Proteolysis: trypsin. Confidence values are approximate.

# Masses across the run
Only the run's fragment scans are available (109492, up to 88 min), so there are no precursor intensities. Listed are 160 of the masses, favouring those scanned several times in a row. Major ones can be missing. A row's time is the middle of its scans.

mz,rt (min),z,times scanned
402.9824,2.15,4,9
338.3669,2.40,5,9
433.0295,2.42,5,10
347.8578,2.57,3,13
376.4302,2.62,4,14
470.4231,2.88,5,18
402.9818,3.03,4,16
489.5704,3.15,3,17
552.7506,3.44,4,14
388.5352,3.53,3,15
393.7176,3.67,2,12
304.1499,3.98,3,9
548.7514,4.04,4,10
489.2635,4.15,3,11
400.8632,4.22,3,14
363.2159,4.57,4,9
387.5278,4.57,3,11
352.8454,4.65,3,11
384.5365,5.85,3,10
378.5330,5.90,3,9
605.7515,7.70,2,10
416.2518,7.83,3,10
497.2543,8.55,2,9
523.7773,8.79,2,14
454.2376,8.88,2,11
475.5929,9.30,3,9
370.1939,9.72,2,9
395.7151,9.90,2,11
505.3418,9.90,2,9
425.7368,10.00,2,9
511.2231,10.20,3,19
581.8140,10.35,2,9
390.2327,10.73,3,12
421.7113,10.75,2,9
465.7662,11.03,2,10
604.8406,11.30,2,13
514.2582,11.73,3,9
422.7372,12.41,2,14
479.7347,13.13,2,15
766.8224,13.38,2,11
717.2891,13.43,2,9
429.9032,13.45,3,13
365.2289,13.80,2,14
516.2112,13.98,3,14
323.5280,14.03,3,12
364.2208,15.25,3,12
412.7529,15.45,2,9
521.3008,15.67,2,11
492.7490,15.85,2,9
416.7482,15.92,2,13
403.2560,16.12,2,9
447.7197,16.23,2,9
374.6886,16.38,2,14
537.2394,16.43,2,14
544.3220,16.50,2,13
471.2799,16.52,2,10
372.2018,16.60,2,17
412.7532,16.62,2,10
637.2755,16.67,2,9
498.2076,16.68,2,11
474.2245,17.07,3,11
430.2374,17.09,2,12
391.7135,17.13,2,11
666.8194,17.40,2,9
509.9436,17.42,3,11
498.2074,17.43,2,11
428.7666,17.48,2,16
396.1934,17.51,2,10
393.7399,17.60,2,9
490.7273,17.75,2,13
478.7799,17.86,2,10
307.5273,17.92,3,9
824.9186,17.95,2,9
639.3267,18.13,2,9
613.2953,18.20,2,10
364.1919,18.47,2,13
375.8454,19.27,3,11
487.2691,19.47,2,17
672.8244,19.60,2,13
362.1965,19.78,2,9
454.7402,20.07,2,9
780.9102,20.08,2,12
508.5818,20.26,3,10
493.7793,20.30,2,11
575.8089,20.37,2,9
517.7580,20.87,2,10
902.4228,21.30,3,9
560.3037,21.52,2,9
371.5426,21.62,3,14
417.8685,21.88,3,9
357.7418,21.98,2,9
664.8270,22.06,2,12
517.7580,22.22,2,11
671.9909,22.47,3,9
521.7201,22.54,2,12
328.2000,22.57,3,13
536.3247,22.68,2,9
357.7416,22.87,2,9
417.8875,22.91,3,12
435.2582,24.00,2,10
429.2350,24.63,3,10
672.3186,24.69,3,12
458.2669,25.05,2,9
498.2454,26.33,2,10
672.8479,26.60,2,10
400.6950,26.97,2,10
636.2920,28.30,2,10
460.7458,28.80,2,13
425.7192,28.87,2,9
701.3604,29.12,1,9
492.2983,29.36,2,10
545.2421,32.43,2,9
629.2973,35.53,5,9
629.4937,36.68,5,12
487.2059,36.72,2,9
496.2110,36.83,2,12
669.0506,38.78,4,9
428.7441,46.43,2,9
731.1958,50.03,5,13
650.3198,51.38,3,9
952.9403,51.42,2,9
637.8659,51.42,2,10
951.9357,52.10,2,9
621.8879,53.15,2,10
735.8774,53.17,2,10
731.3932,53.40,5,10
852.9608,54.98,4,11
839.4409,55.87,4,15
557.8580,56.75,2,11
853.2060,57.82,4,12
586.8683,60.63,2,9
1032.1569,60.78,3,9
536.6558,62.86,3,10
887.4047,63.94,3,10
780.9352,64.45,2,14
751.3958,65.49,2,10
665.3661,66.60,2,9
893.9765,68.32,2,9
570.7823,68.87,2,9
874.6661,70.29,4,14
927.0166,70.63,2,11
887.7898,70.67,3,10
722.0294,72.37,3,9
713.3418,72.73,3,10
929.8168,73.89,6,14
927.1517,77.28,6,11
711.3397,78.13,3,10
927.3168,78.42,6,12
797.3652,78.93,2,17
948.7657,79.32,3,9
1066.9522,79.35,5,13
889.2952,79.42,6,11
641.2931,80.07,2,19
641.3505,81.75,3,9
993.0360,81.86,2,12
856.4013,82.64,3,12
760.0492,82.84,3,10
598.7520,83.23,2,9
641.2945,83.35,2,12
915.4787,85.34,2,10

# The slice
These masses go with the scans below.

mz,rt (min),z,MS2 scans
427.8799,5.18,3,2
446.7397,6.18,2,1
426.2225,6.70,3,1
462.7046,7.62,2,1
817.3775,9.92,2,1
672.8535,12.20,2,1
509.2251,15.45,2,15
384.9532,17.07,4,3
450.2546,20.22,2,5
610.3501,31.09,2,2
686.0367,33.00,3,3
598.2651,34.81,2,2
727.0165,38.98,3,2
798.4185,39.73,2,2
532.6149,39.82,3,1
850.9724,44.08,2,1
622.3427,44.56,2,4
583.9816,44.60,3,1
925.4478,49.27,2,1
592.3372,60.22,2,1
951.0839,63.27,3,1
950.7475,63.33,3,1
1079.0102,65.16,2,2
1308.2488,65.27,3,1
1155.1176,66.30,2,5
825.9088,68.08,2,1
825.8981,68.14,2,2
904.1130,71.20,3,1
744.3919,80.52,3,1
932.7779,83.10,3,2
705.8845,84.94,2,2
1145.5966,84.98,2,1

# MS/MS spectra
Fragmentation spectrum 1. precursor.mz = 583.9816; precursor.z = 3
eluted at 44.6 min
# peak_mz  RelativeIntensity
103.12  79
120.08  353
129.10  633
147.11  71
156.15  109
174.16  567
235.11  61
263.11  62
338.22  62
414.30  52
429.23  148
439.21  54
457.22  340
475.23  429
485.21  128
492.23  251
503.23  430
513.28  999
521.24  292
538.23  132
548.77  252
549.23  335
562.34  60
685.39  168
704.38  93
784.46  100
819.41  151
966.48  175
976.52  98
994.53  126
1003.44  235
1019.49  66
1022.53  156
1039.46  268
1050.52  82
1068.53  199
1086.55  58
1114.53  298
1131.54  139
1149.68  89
Ion assignments: y1 = 147.11 | y6 = 704.38 | y7 = 819.41 | y8 = 966.48 | b7 = 685.39 | b8 = 784.46 | y1-H2O = 129.10 | immonium F = 120.08
Candidate peptides:
#1 KTAVIDGVFDEVSLEK	very likely, 90%

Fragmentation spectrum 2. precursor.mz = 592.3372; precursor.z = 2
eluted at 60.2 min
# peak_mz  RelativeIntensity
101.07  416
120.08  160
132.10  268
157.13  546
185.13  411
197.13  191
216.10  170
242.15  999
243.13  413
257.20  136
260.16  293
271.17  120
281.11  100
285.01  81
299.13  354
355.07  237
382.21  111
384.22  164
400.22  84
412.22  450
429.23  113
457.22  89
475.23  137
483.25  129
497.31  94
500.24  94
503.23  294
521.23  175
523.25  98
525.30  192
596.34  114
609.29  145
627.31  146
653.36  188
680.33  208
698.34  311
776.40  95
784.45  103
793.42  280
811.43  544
Ion assignments: y1 = 132.10 | y2 = 260.16 | y7 = 784.45 | b2 = 185.13 | b4 = 400.22 | b7 = 698.34 | b8 = 811.43 | y2-H2O = 242.15 | b4-H2O = 382.21 | b7-H2O = 680.33 | b8-H2O = 793.42 | a2 = 157.13 | internal-PSNL = 412.22 | internal-PSNLL = 525.30 | internal-PSNLLQ = 653.36 | immonium Q = 101.07
Candidate peptides:
#1 ALSQPSNLLQL	near certain, 99%

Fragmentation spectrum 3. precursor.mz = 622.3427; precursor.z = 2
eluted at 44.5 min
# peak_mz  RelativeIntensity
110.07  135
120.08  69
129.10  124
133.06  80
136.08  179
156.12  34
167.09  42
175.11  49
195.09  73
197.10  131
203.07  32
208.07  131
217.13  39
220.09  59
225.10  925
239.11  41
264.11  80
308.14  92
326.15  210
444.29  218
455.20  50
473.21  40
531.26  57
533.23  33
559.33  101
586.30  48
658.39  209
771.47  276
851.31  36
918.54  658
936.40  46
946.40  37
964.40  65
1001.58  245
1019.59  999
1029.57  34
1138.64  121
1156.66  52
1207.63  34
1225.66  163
Ion assignments: y4 = 444.29 | y6 = 658.39 | y7 = 771.47 | y8 = 918.54 | y9 = 1019.59 | y10 = 1156.66 | b2 = 225.10 | b3 = 326.15 | b4 = 473.21 | b5 = 586.30 | y9-H2O = 1001.58 | y10-H2O = 1138.64 | b3-H2O = 308.14 | b4-H2O = 455.20 | a2 = 197.10 | internal-HT = 239.11 | immonium H = 110.07 | immonium F = 120.08
Candidate peptides:
#1 SHTFLVDVLGR	near certain, 99%

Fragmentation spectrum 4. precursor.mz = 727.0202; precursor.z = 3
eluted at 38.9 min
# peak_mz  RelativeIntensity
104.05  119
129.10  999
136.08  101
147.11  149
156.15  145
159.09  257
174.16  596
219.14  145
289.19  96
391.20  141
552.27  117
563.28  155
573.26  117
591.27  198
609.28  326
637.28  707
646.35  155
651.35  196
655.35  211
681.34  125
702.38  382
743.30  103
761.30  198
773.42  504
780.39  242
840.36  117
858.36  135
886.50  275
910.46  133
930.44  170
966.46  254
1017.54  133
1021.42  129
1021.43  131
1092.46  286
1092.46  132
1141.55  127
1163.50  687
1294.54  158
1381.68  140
Ion assignments: y4 = 552.27 | y5 = 651.35 | y6 = 780.39 | y7 = 966.46 | b8 = 930.44 | b10 = 1141.55 | immonium W = 159.09
Candidate peptides:
#1 VHHLVNDDPNAWEVFETR at M+1	very likely, 90%

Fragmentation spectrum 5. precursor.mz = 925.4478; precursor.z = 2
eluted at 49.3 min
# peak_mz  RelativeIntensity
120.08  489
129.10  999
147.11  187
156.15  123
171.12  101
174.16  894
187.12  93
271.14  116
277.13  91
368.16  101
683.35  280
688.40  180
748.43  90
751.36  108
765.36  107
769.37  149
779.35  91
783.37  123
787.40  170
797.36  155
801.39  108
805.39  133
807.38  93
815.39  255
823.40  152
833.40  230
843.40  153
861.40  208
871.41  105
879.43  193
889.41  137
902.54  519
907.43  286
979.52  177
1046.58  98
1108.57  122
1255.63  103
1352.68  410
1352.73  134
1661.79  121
Ion assignments: y7 = 688.40 | y9 = 979.52 | y10 = 1108.57 | y11 = 1255.63 | y12 = 1352.68 | y15++ = 843.40 | b3 = 368.16 | y1-H2O = 129.10 | immonium F = 120.08
Candidate peptides:
#1 YGFEPFEYQGGSQVLK at M+1	very likely, 90%

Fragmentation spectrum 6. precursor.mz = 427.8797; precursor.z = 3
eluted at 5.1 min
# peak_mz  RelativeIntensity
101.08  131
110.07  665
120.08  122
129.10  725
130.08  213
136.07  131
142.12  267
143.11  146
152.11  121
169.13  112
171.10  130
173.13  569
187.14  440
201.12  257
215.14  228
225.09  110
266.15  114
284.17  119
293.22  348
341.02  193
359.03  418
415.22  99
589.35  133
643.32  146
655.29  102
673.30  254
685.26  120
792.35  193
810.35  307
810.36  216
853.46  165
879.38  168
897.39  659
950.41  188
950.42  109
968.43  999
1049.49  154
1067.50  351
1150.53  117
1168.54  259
Ion assignments: y2 = 284.17 | y3 = 415.22 | y5 = 673.30 | y6 = 810.35 | y7 = 897.39 | y8 = 968.43 | y9 = 1067.50 | y10 = 1168.54 | b2 = 215.14 | y5-H2O = 655.29 | y6-H2O = 792.35 | y7-H2O = 879.38 | y8-H2O = 950.42 | y9-H2O = 1049.49 | y10-H2O = 1150.53 | a2 = 187.14 | internal-TV-CO = 173.13 | internal-TV = 201.12 | immonium H = 110.07
Candidate peptides:
#1 LTVASHEEMHK	near certain, 99%

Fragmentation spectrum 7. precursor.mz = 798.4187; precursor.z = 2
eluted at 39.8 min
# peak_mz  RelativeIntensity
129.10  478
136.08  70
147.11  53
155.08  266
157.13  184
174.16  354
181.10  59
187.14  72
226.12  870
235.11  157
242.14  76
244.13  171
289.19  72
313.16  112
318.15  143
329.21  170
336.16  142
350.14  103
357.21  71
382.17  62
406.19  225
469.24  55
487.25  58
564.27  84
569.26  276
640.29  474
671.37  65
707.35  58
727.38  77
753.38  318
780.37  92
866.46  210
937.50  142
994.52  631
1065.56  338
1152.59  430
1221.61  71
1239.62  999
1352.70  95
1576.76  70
Ion assignments: y4 = 406.19 | y5 = 569.26 | y6 = 640.29 | y7 = 753.38 | y8 = 866.46 | y9 = 937.50 | y10 = 994.52 | y11 = 1065.56 | y12 = 1152.59 | y13 = 1239.62 | y14 = 1352.70 | b3 = 244.13 | b4 = 357.21 | y1-H2O = 129.10 | y13-H2O = 1221.61 | b2-H2O = 155.08 | b3-H2O = 226.12 | internal-AY = 235.11 | immonium Y = 136.08
Candidate peptides:
#1 ATAISSAGALIAYSGDK	near certain, 99%

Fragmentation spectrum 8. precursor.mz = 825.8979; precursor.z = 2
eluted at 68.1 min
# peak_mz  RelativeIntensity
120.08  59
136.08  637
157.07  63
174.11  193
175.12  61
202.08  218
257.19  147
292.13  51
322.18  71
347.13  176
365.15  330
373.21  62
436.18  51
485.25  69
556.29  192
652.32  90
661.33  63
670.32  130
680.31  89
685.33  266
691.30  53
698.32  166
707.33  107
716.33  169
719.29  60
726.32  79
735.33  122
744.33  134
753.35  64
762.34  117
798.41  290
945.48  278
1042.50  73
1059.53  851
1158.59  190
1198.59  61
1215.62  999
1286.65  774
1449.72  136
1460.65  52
Ion assignments: y3 = 485.25 | y4 = 556.29 | y5 = 685.33 | y6 = 798.41 | y7 = 945.48 | y8 = 1059.53 | y9 = 1158.59 | y10 = 1215.62 | y11 = 1286.65 | y12 = 1449.72 | b2 = 202.08 | b3 = 365.15 | b4 = 436.18 | y8-NH3 = 1042.50 | y10-NH3 = 1198.59 | b3-H2O = 347.13 | internal-YAG = 292.13 | immonium F = 120.08 | immonium Y = 136.08
Candidate peptides:
#1 NSYAGVNFIEAYFR	near certain, 99%

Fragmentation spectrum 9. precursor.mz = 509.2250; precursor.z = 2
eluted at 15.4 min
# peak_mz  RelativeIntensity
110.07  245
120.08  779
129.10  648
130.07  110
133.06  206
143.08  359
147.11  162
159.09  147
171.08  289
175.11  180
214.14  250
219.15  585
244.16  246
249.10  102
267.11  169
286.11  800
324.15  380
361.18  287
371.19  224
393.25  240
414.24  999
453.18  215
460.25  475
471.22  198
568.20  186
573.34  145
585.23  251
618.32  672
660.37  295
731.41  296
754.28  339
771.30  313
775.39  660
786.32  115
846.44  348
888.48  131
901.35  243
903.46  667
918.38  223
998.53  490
Ion assignments: y1 = 133.06 | y5 = 585.23 | y6 = 771.30 | y7 = 918.38 | y5-NH3 = 568.20 | y6-NH3 = 754.28 | y7-NH3 = 901.35 | a2 = 219.15 | internal-FWH = 471.22 | immonium H = 110.07 | immonium F = 120.08 | immonium W = 159.09
Candidate peptides:
#1 VFWHEGEN	near certain, 99%

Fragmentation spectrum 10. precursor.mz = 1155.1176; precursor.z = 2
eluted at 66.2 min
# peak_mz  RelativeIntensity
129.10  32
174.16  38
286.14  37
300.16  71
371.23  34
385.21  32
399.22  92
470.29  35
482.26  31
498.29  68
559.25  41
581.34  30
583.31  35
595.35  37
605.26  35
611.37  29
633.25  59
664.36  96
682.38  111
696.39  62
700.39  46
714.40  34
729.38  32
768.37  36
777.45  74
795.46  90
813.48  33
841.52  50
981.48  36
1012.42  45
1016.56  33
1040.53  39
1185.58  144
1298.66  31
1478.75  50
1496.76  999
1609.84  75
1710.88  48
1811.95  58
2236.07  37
Ion assignments: y6 = 768.37 | y8 = 981.48 | y10 = 1185.58 | y11 = 1298.66 | y13 = 1496.76 | y14 = 1609.84 | y15 = 1710.88 | y16 = 1811.95 | b3 = 300.16 | b4 = 399.22 | b5 = 498.29 | b7 = 700.39 | b8 = 813.48 | y1-H2O = 129.10 | y13-H2O = 1478.75 | b6-H2O = 581.34 | b7-H2O = 682.38 | b8-H2O = 795.46 | a4 = 371.23 | internal-GEV = 286.14 | internal-GEVV = 385.21
Candidate peptides:
#1 LGEVVTTIPTIGFNVETVEYK	near certain, 99%

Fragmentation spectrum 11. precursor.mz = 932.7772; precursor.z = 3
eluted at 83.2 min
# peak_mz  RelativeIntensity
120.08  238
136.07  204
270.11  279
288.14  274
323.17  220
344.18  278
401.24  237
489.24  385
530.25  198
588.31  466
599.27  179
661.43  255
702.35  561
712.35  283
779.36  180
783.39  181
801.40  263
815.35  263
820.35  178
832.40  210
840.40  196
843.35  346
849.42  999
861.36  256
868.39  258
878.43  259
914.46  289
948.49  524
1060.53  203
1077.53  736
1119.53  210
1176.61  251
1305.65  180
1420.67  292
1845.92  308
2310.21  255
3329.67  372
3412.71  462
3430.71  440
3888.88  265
Ion assignments: y4 = 489.24 | y5 = 588.31 | y6 = 702.35 | y7 = 849.42 | y8 = 948.49 | y9 = 1077.53 | y10 = 1176.61 | y11 = 1305.65 | y12 = 1420.67 | b5 = 530.25 | b8 = 801.40 | y7-NH3 = 832.40 | b3-H2O = 270.11 | b6-H2O = 599.27 | b7-H2O = 712.35 | b8-H2O = 783.39 | b9-H2O = 840.40 | immonium F = 120.08
Candidate peptides:
#1 DTALESIAGFEELDEVEVFNVNNNK	very likely, 90%

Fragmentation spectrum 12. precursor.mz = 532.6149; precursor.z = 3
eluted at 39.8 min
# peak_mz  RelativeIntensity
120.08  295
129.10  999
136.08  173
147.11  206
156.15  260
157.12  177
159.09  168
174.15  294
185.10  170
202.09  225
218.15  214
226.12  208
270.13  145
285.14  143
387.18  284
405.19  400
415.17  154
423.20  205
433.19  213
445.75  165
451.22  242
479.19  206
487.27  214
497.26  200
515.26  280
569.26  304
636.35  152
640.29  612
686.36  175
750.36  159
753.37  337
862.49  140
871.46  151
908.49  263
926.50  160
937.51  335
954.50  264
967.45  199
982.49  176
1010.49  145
The same neutral mass as scan 7, in a different charge state and at about the same time. The peaks in common include scan 7's y5, y6 and y7.
Ion assignments: y1 = 147.11 | y5 = 569.26 | y6 = 640.29 | y7 = 753.37 | y1-H2O = 129.10 | b3-H2O = 226.12 | immonium Y = 136.08
Candidate peptides:
#1 ATAISSAGALIAYSGDK	very likely, 90%

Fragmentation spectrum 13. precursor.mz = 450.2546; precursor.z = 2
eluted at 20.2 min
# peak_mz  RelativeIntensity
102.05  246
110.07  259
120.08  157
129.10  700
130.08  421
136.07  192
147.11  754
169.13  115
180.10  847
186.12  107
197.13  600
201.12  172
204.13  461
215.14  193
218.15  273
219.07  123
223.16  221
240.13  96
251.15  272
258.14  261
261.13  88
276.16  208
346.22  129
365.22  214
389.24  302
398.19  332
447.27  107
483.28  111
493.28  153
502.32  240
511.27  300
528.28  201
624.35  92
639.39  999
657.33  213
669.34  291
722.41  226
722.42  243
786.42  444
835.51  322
Ion assignments: y1 = 147.11 | y2 = 276.16 | y3 = 389.24 | y4 = 502.32 | y5 = 639.39 | y6 = 786.42 | b2 = 261.13 | b3 = 398.19 | b4 = 511.27 | b5 = 624.35 | y1-NH3 = 130.08 | y2-H2O = 258.14 | y6-CH4SO = 722.42 | b2-CH4SO = 197.13 | b4-CH4SO = 447.27 | a4 = 483.28 | internal-HI-CO = 223.16 | internal-HI = 251.15 | internal-HIIE = 493.28 | immonium E = 102.05 | immonium H = 110.07
Candidate peptides:
#1 LM[+15.9949]HIIEK	near certain, 99%

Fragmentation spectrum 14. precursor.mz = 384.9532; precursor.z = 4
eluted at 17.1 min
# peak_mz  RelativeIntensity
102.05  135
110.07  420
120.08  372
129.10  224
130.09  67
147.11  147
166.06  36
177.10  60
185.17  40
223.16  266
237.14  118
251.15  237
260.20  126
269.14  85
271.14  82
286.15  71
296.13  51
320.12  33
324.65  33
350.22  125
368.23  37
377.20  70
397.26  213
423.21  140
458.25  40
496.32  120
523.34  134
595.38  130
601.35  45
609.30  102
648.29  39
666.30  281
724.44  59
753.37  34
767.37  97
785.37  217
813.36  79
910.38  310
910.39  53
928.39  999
Ion assignments: y1 = 147.11 | y2 = 260.20 | y3 = 397.26 | y4 = 496.32 | y6 = 724.44 | b2 = 286.15 | b3 = 423.21 | b6 = 666.30 | b7 = 813.36 | b8 = 928.39 | y1-NH3 = 130.09 | b5-H2O++ = 296.13 | b6-H2O = 648.29 | b6-H2O++ = 324.65 | b8-H2O = 910.38 | a1 = 102.05 | a7 = 785.37 | internal-HI-CO = 223.16 | internal-VH = 237.14 | internal-HI = 251.15 | internal-GFD = 320.12 | internal-LVH = 350.22 | immonium H = 110.07 | immonium F = 120.08
Candidate peptides:
#1 ERHEGGFDLVHIK	near certain, 99%

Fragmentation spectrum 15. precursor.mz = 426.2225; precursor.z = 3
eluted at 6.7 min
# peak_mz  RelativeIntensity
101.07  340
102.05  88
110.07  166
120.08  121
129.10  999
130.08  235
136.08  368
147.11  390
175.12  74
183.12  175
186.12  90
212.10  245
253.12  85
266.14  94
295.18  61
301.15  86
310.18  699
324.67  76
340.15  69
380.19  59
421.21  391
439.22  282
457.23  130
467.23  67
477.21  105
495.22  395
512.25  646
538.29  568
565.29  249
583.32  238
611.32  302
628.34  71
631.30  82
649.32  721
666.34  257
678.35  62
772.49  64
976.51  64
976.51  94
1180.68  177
Ion assignments: y1 = 147.11 | y2 = 310.18 | y3 = 439.22 | y4 = 538.29 | y5 = 666.34 | y8 = 976.51 | b3 = 301.15 | b5 = 512.25 | b6 = 611.32 | y3-H2O = 421.21 | y5-NH3 = 649.32 | y5-H2O++ = 324.67 | b4-H2O = 380.19 | b5-NH3 = 495.22 | a6 = 583.32 | internal-GK = 186.12 | internal-PN = 212.10 | immonium Y = 136.08
Candidate peptides:
#1 DGKPNVQVEYK	near certain, 99%

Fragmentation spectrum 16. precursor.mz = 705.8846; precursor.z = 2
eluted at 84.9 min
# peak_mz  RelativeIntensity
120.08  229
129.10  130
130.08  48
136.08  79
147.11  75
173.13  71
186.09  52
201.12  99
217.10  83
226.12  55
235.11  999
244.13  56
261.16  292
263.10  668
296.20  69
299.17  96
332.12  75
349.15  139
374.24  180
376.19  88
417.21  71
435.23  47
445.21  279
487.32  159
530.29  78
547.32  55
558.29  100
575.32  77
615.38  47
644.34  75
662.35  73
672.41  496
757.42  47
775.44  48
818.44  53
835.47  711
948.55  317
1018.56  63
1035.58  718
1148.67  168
Ion assignments: y1 = 147.11 | y2 = 261.16 | y3 = 374.24 | y4 = 487.32 | y5 = 615.38 | y6 = 672.41 | y7 = 835.47 | y8 = 948.55 | y9 = 1035.58 | y10 = 1148.67 | b2 = 263.10 | b3 = 376.19 | y1-H2O = 129.10 | y2-NH3 = 244.13 | y7-NH3 = 818.44 | y9-NH3 = 1018.56 | b4-H2O = 445.21 | b5-H2O = 558.29 | a2 = 235.11 | internal-LS-CO = 173.13 | internal-GQ = 186.09 | internal-LS = 201.12 | internal-GQL = 299.17 | internal-YGQ = 349.15 | immonium F = 120.08 | immonium Y = 136.08
Candidate peptides:
#1 N[+0.9840]FLSLYGQLLNK	near certain, 98%

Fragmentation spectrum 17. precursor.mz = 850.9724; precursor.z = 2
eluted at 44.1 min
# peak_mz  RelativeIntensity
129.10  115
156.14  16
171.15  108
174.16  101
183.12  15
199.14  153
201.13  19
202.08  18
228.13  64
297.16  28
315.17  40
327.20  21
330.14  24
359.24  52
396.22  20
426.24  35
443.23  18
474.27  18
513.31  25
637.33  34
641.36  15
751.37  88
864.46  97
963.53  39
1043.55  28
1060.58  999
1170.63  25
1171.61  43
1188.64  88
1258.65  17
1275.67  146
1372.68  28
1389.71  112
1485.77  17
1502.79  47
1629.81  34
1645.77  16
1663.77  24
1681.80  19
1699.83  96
Ion assignments: y3 = 359.24 | y4 = 474.27 | y5 = 637.33 | y6 = 751.37 | y7 = 864.46 | y8 = 963.53 | y9 = 1060.58 | y10 = 1188.64 | y11 = 1275.67 | y12 = 1389.71 | y13 = 1502.79 | b2 = 199.14 | b5 = 513.31 | b6 = 641.36 | y9-NH3 = 1043.55 | y10-H2O = 1170.63 | y10-NH3 = 1171.61 | y11-NH3 = 1258.65 | y12-NH3 = 1372.68 | y13-NH3 = 1485.77 | a2 = 171.15 | internal-NS = 202.08 | internal-LN = 228.13 | internal-LNS-H2O = 297.16 | internal-LNS = 315.17 | internal-VLN = 327.20 | internal-NSQ = 330.14 | internal-LNSQ = 443.23
Candidate peptides:
#1 VVLNSQPVLNYDALR	near certain, 99%

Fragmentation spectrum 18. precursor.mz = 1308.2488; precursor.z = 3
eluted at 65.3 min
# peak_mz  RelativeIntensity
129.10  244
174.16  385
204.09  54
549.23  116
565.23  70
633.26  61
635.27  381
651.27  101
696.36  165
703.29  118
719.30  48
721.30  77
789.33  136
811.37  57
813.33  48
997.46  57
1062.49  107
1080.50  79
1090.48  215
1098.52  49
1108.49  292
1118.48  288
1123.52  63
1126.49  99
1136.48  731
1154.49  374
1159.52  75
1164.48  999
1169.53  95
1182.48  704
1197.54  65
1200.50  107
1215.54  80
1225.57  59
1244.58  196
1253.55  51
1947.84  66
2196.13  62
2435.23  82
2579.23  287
Ion assignments: y6 = 696.36 | y7 = 811.37 | y8 = 997.46 | y17 = 1947.84 | y1-H2O = 129.10 | y19-H2O++ = 1080.50
Candidate peptides:
#1 NSLNGGFEVTYYHYPMVPISGTDCYNWDPTYSTK at M+3	toss-up, 40%
#2 NSLN[+0.9840]GGFEVTYYHYPMVPISGTDCYNWDPTYSTK at M+2	long shot, 15%
A deamidated peptide is hard to tell from a heavier isotope of the unmodified one.

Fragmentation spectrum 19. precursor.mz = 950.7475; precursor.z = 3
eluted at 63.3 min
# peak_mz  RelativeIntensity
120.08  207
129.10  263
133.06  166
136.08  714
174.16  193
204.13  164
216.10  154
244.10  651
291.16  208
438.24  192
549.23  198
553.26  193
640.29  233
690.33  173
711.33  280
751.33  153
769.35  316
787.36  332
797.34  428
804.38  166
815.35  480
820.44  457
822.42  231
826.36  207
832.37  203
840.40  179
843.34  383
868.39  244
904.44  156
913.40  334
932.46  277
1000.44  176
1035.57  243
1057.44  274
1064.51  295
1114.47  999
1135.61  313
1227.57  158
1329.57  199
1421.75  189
Ion assignments: y2 = 204.13 | y3 = 291.16 | y4 = 438.24 | y5 = 553.26 | b2 = 244.10 | b9 = 1064.51 | b10 = 1227.57 | y1-H2O = 129.10 | a2 = 216.10 | immonium F = 120.08 | immonium Y = 136.08
Candidate peptides:
#1 DQLSFVM[+15.9949]NLYYEAQGGSSDACDFSGK at M+2	very likely, 90%

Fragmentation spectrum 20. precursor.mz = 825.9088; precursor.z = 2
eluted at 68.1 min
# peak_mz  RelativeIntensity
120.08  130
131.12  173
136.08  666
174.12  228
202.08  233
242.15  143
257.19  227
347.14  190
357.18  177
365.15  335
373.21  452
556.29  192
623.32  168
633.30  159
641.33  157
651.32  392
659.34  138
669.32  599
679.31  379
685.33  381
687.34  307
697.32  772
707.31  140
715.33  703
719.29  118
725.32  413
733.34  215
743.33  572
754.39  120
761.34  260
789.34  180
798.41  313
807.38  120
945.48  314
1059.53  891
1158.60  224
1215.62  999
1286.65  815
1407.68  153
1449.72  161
The same precursor as scan 8 and at about the same time. Recurring here: scan 8's y5, y6, y7, y8, y9, y10, y11 and y12.
Ion assignments: y4 = 556.29 | y5 = 685.33 | y6 = 798.41 | y7 = 945.48 | y8 = 1059.53 | y9 = 1158.60 | y10 = 1215.62 | y11 = 1286.65 | y12 = 1449.72 | b2 = 202.08 | b3 = 365.15 | b3-H2O = 347.14 | immonium F = 120.08 | immonium Y = 136.08
Candidate peptides:
#1 NSYAGVNFIEAYFR	very likely, 90%

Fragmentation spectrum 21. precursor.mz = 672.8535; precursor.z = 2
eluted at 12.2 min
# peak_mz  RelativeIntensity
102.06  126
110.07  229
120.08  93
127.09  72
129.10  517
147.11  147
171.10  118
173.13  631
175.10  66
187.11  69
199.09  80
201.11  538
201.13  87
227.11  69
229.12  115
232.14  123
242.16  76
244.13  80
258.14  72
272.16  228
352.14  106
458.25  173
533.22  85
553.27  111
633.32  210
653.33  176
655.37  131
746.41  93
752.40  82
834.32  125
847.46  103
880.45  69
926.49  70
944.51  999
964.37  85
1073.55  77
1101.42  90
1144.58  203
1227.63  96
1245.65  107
Ion assignments: y1 = 147.11 | y5 = 633.32 | y6 = 746.41 | y7 = 847.46 | y8 = 944.51 | y9 = 1073.55 | y10 = 1144.58 | b3 = 272.16 | y8-H2O = 926.49 | immonium E = 102.06
Candidate peptides:
#1 SIAEPTLTQEQK	near certain, 99%

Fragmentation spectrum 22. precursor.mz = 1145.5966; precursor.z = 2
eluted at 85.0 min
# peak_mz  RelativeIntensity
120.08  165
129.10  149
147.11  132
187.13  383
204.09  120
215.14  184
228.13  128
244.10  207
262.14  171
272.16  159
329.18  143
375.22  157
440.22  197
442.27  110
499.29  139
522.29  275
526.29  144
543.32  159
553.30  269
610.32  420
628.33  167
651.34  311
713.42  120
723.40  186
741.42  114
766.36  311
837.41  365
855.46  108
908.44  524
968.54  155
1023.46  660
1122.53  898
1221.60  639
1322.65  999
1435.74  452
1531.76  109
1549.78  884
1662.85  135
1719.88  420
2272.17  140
Ion assignments: y2 = 262.14 | y3 = 375.22 | y4 = 522.29 | y5 = 651.34 | y6 = 766.36 | y7 = 837.41 | y8 = 908.44 | y9 = 1023.46 | y10 = 1122.53 | y11 = 1221.60 | y12 = 1322.65 | y13 = 1435.74 | y14 = 1549.78 | y15 = 1662.85 | y16 = 1719.88 | b2 = 215.14 | b3 = 272.16 | b7 = 628.33 | b8 = 741.42 | b9 = 855.46 | b10 = 968.54 | y1-H2O = 129.10 | y14-H2O = 1531.76 | b5-H2O = 440.22 | b6-H2O = 553.30 | b7-H2O = 610.32 | b8-H2O = 723.40 | a8 = 713.42 | internal-IN = 228.13 | internal-NLT = 329.18 | immonium F = 120.08
Candidate peptides:
#1 TLGEGLGINLTVVDAADEFLDK	near certain, 99%

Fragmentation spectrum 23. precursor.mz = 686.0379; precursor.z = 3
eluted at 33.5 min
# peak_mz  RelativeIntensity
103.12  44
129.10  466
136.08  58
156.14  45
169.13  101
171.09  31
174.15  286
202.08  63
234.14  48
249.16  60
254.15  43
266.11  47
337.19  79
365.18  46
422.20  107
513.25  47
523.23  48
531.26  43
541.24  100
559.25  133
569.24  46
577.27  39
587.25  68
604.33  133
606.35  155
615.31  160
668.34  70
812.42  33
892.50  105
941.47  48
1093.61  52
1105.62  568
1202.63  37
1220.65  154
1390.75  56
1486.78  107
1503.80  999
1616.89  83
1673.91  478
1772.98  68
Ion assignments: -
Candidate peptides: unknown

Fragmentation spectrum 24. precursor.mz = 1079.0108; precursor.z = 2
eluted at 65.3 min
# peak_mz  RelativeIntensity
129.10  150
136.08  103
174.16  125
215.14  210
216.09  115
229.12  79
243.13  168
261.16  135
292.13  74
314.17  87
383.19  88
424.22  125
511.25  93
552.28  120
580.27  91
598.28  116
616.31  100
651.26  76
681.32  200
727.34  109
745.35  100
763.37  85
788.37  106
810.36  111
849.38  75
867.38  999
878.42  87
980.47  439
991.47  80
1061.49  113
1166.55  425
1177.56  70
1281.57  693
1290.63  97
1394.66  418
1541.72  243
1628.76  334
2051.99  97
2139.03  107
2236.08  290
Ion assignments: y2 = 261.16 | y3 = 424.22 | y4 = 552.28 | y5 = 681.32 | y6 = 810.36 | y7 = 867.38 | y8 = 980.47 | y9 = 1166.55 | y10 = 1281.57 | y11 = 1394.66 | y12 = 1541.72 | y13 = 1628.76 | b2 = 243.13 | b3 = 314.17 | b7 = 763.37 | b9 = 991.47 | b10 = 1177.56 | b11 = 1290.63 | b4-H2O = 383.19 | b5-H2O = 511.25 | b6-H2O = 598.28 | b7-H2O = 745.35 | a2 = 215.14 | internal-QY = 292.13 | immonium Y = 136.08
Candidate peptides:
#1 ELASQSFIDWIGEEQYNK	near certain, 99%

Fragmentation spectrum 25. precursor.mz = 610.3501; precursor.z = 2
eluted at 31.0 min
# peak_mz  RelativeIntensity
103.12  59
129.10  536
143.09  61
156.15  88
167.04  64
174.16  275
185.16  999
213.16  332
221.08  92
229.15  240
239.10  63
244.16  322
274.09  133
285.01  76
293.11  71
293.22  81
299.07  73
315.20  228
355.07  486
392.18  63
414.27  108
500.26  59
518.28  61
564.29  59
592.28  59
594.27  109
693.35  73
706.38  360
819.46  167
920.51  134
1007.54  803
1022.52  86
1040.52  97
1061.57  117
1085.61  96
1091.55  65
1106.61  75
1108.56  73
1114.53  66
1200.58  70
Ion assignments: y2 = 244.16 | y3 = 315.20 | y4 = 414.27 | y6 = 706.38 | y7 = 819.46 | y8 = 920.51 | y9 = 1007.54 | y10 = 1106.61 | b2 = 213.16 | y1-H2O = 129.10 | a2 = 185.16 | internal-YE = 293.11 | internal-YEV = 392.18
Candidate peptides:
#1 LVSTIYEVAPK	near certain, 99%

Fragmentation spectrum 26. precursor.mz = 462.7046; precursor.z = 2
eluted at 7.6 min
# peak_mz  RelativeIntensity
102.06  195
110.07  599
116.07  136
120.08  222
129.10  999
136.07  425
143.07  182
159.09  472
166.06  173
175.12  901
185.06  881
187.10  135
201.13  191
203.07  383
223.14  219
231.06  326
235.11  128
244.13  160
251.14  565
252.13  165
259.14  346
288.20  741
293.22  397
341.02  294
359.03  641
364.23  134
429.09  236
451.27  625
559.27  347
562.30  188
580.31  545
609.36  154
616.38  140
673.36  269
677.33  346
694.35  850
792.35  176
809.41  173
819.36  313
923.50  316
Ion assignments: y1 = 175.12 | y2 = 288.20 | y3 = 451.27 | y4 = 580.31 | y5 = 694.35 | b2 = 231.06 | y4-H2O = 562.30 | y5-NH3 = 677.33 | y6-NH3 = 792.35 | a2 = 203.07 | immonium E = 102.06 | immonium Y = 136.07
Candidate peptides:
#1 DDNEYLR	near certain, 99%

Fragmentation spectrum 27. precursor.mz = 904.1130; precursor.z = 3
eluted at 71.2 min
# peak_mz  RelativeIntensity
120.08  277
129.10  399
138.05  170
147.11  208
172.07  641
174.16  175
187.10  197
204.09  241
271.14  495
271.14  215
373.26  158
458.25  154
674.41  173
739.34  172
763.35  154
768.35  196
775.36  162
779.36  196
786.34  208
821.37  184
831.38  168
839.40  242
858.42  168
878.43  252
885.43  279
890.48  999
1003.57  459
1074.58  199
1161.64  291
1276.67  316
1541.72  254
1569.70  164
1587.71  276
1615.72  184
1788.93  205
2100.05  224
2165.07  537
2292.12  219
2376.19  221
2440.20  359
Ion assignments: y1 = 147.11 | y6 = 674.41 | y8 = 890.48 | y9 = 1003.57 | y11 = 1161.64 | y12 = 1276.67 | y21 = 2165.07 | y23 = 2440.20 | b2 = 172.07 | b3 = 271.14 | b15++ = 775.36 | y1-H2O = 129.10 | y23-CH4SO = 2376.19 | immonium F = 120.08
Candidate peptides:
#1 GNVFQGM[+15.9949]GDKPSSIDSAISEVSDLLK	very likely, 90%

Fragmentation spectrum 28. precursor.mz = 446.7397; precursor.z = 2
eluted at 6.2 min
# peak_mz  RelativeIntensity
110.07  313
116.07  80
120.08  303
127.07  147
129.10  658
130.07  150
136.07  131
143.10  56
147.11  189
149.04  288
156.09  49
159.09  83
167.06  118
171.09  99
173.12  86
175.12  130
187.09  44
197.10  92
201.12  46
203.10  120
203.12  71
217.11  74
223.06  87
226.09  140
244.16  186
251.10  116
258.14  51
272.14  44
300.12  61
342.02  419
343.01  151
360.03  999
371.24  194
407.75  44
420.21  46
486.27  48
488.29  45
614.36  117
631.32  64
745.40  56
Ion assignments: y1 = 175.12 | y3 = 371.24 | y4 = 486.27 | y5 = 614.36 | y6 = 745.40 | immonium F = 120.08
Candidate peptides:
#1 FMKDPVR	very likely, 90%

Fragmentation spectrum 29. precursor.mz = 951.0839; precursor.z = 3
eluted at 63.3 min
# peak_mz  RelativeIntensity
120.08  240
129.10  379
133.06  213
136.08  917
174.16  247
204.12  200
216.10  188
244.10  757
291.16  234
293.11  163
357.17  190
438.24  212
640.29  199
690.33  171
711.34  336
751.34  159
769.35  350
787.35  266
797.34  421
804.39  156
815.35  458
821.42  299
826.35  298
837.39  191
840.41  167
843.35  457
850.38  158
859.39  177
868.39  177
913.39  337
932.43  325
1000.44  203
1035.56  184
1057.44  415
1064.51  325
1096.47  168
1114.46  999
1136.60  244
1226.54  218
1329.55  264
Ion assignments: y3 = 291.16 | y4 = 438.24 | y14 = 1329.55 | b2 = 244.10 | b3 = 357.17 | b7 = 837.39 | b9 = 1064.51 | a2 = 216.10 | immonium F = 120.08 | immonium Y = 136.08
Candidate peptides:
#1 DQLSFVM[+15.9949]NLYYEAQGGSSDACDFSGK at M+3	toss-up, 60%

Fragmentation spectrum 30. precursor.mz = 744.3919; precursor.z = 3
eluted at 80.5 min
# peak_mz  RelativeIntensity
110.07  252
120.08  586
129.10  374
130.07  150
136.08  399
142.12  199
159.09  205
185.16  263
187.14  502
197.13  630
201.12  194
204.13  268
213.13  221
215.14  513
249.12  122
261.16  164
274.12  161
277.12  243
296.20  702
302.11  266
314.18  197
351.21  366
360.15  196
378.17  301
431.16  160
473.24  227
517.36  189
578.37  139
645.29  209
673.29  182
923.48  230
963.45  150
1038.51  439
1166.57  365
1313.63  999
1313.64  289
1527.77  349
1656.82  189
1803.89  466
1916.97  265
Ion assignments: y2 = 204.13 | y3 = 351.21 | y5 = 578.37 | y8 = 923.48 | y9 = 1038.51 | y10 = 1166.57 | y11 = 1313.64 | y13 = 1527.77 | y14 = 1656.82 | y15 = 1803.89 | y16 = 1916.97 | b2 = 215.14 | y1-H2O = 129.10 | b2-H2O = 197.13 | b3-H2O = 296.20 | a2 = 187.14 | internal-TV = 201.12 | internal-FE-CO = 249.12 | internal-IF = 261.16 | internal-FE = 277.12 | internal-FET-H2O = 360.15 | internal-FET = 378.17 | immonium F = 120.08
Candidate peptides:
#1 ITVIFETIFQDETDKVFGK at M+1	near certain, 99%

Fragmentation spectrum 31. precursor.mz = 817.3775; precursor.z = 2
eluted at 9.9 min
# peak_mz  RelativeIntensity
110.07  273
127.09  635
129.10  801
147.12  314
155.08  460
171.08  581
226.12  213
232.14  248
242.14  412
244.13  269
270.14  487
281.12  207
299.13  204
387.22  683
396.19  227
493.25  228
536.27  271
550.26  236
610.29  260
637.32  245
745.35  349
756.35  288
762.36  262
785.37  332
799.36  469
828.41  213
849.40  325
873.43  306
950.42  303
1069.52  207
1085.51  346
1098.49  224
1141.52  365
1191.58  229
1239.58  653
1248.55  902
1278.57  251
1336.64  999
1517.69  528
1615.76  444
Ion assignments: y4 = 536.27 | y5 = 637.32 | y7 = 849.40 | y9 = 1141.52 | y10 = 1278.57 | b5 = 493.25 | b7 = 785.37 | b10 = 1098.49 | immonium H = 110.07
Candidate peptides:
#1 NAGIHYEPDTPYEK	very likely, 90%

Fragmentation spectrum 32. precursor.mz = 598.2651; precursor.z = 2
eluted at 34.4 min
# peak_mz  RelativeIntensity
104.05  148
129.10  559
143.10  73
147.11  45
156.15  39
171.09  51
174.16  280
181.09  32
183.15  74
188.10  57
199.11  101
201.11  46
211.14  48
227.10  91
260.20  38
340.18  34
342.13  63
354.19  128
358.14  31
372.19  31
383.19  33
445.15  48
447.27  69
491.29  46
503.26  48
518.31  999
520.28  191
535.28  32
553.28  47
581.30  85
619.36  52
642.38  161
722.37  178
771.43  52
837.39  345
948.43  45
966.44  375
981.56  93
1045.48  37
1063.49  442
Ion assignments: y5 = 619.36 | y6 = 722.37 | y7 = 837.39 | y8 = 966.44 | y9 = 1063.49 | b3 = 358.14 | y4-NH3 = 503.26 | y8-H2O = 948.43 | y9-H2O = 1045.48 | a2 = 201.11 | internal-PED = 342.13 | immonium M = 104.05
Candidate peptides:
#1 MPEDCVPTFR at M+1	very likely, 90%

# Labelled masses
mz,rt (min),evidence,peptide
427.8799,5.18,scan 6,LTVASHEEMHK
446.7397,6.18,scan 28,FMKDPVR
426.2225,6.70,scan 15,DGKPNVQVEYK
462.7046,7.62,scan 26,DDNEYLR
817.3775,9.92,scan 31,NAGIHYEPDTPYEK
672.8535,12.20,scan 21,SIAEPTLTQEQK
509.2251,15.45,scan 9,VFWHEGEN
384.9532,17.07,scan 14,ERHEGGFDLVHIK
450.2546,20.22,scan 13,LM[+15.9949]HIIEK
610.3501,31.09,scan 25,LVSTIYEVAPK
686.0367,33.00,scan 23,unlabelled
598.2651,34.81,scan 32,MPEDCVPTFR at M+1
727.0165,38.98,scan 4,VHHLVNDDPNAWEVFETR at M+1
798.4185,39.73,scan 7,ATAISSAGALIAYSGDK
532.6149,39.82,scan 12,ATAISSAGALIAYSGDK
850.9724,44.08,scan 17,VVLNSQPVLNYDALR
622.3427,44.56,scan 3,SHTFLVDVLGR
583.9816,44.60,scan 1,KTAVIDGVFDEVSLEK
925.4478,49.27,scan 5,YGFEPFEYQGGSQVLK at M+1
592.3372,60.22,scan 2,ALSQPSNLLQL
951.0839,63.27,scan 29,DQLSFVM[+15.9949]NLYYEAQGGSSDACDFSGK at M+3 (uncertain)
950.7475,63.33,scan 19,DQLSFVM[+15.9949]NLYYEAQGGSSDACDFSGK at M+2
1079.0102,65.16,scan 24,ELASQSFIDWIGEEQYNK
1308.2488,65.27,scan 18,NSLNGGFEVTYYHYPMVPISGTDCYNWDPTYSTK at M+3 (only a guess)
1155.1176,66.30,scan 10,LGEVVTTIPTIGFNVETVEYK
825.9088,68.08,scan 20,NSYAGVNFIEAYFR
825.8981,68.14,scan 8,NSYAGVNFIEAYFR
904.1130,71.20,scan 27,GNVFQGM[+15.9949]GDKPSSIDSAISEVSDLLK
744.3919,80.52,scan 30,ITVIFETIFQDETDKVFGK at M+1
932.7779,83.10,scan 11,DTALESIAGFEELDEVEVFNVNNNK
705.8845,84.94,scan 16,N[+0.9840]FLSLYGQLLNK
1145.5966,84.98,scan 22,TLGEGLGINLTVVDAADEFLDK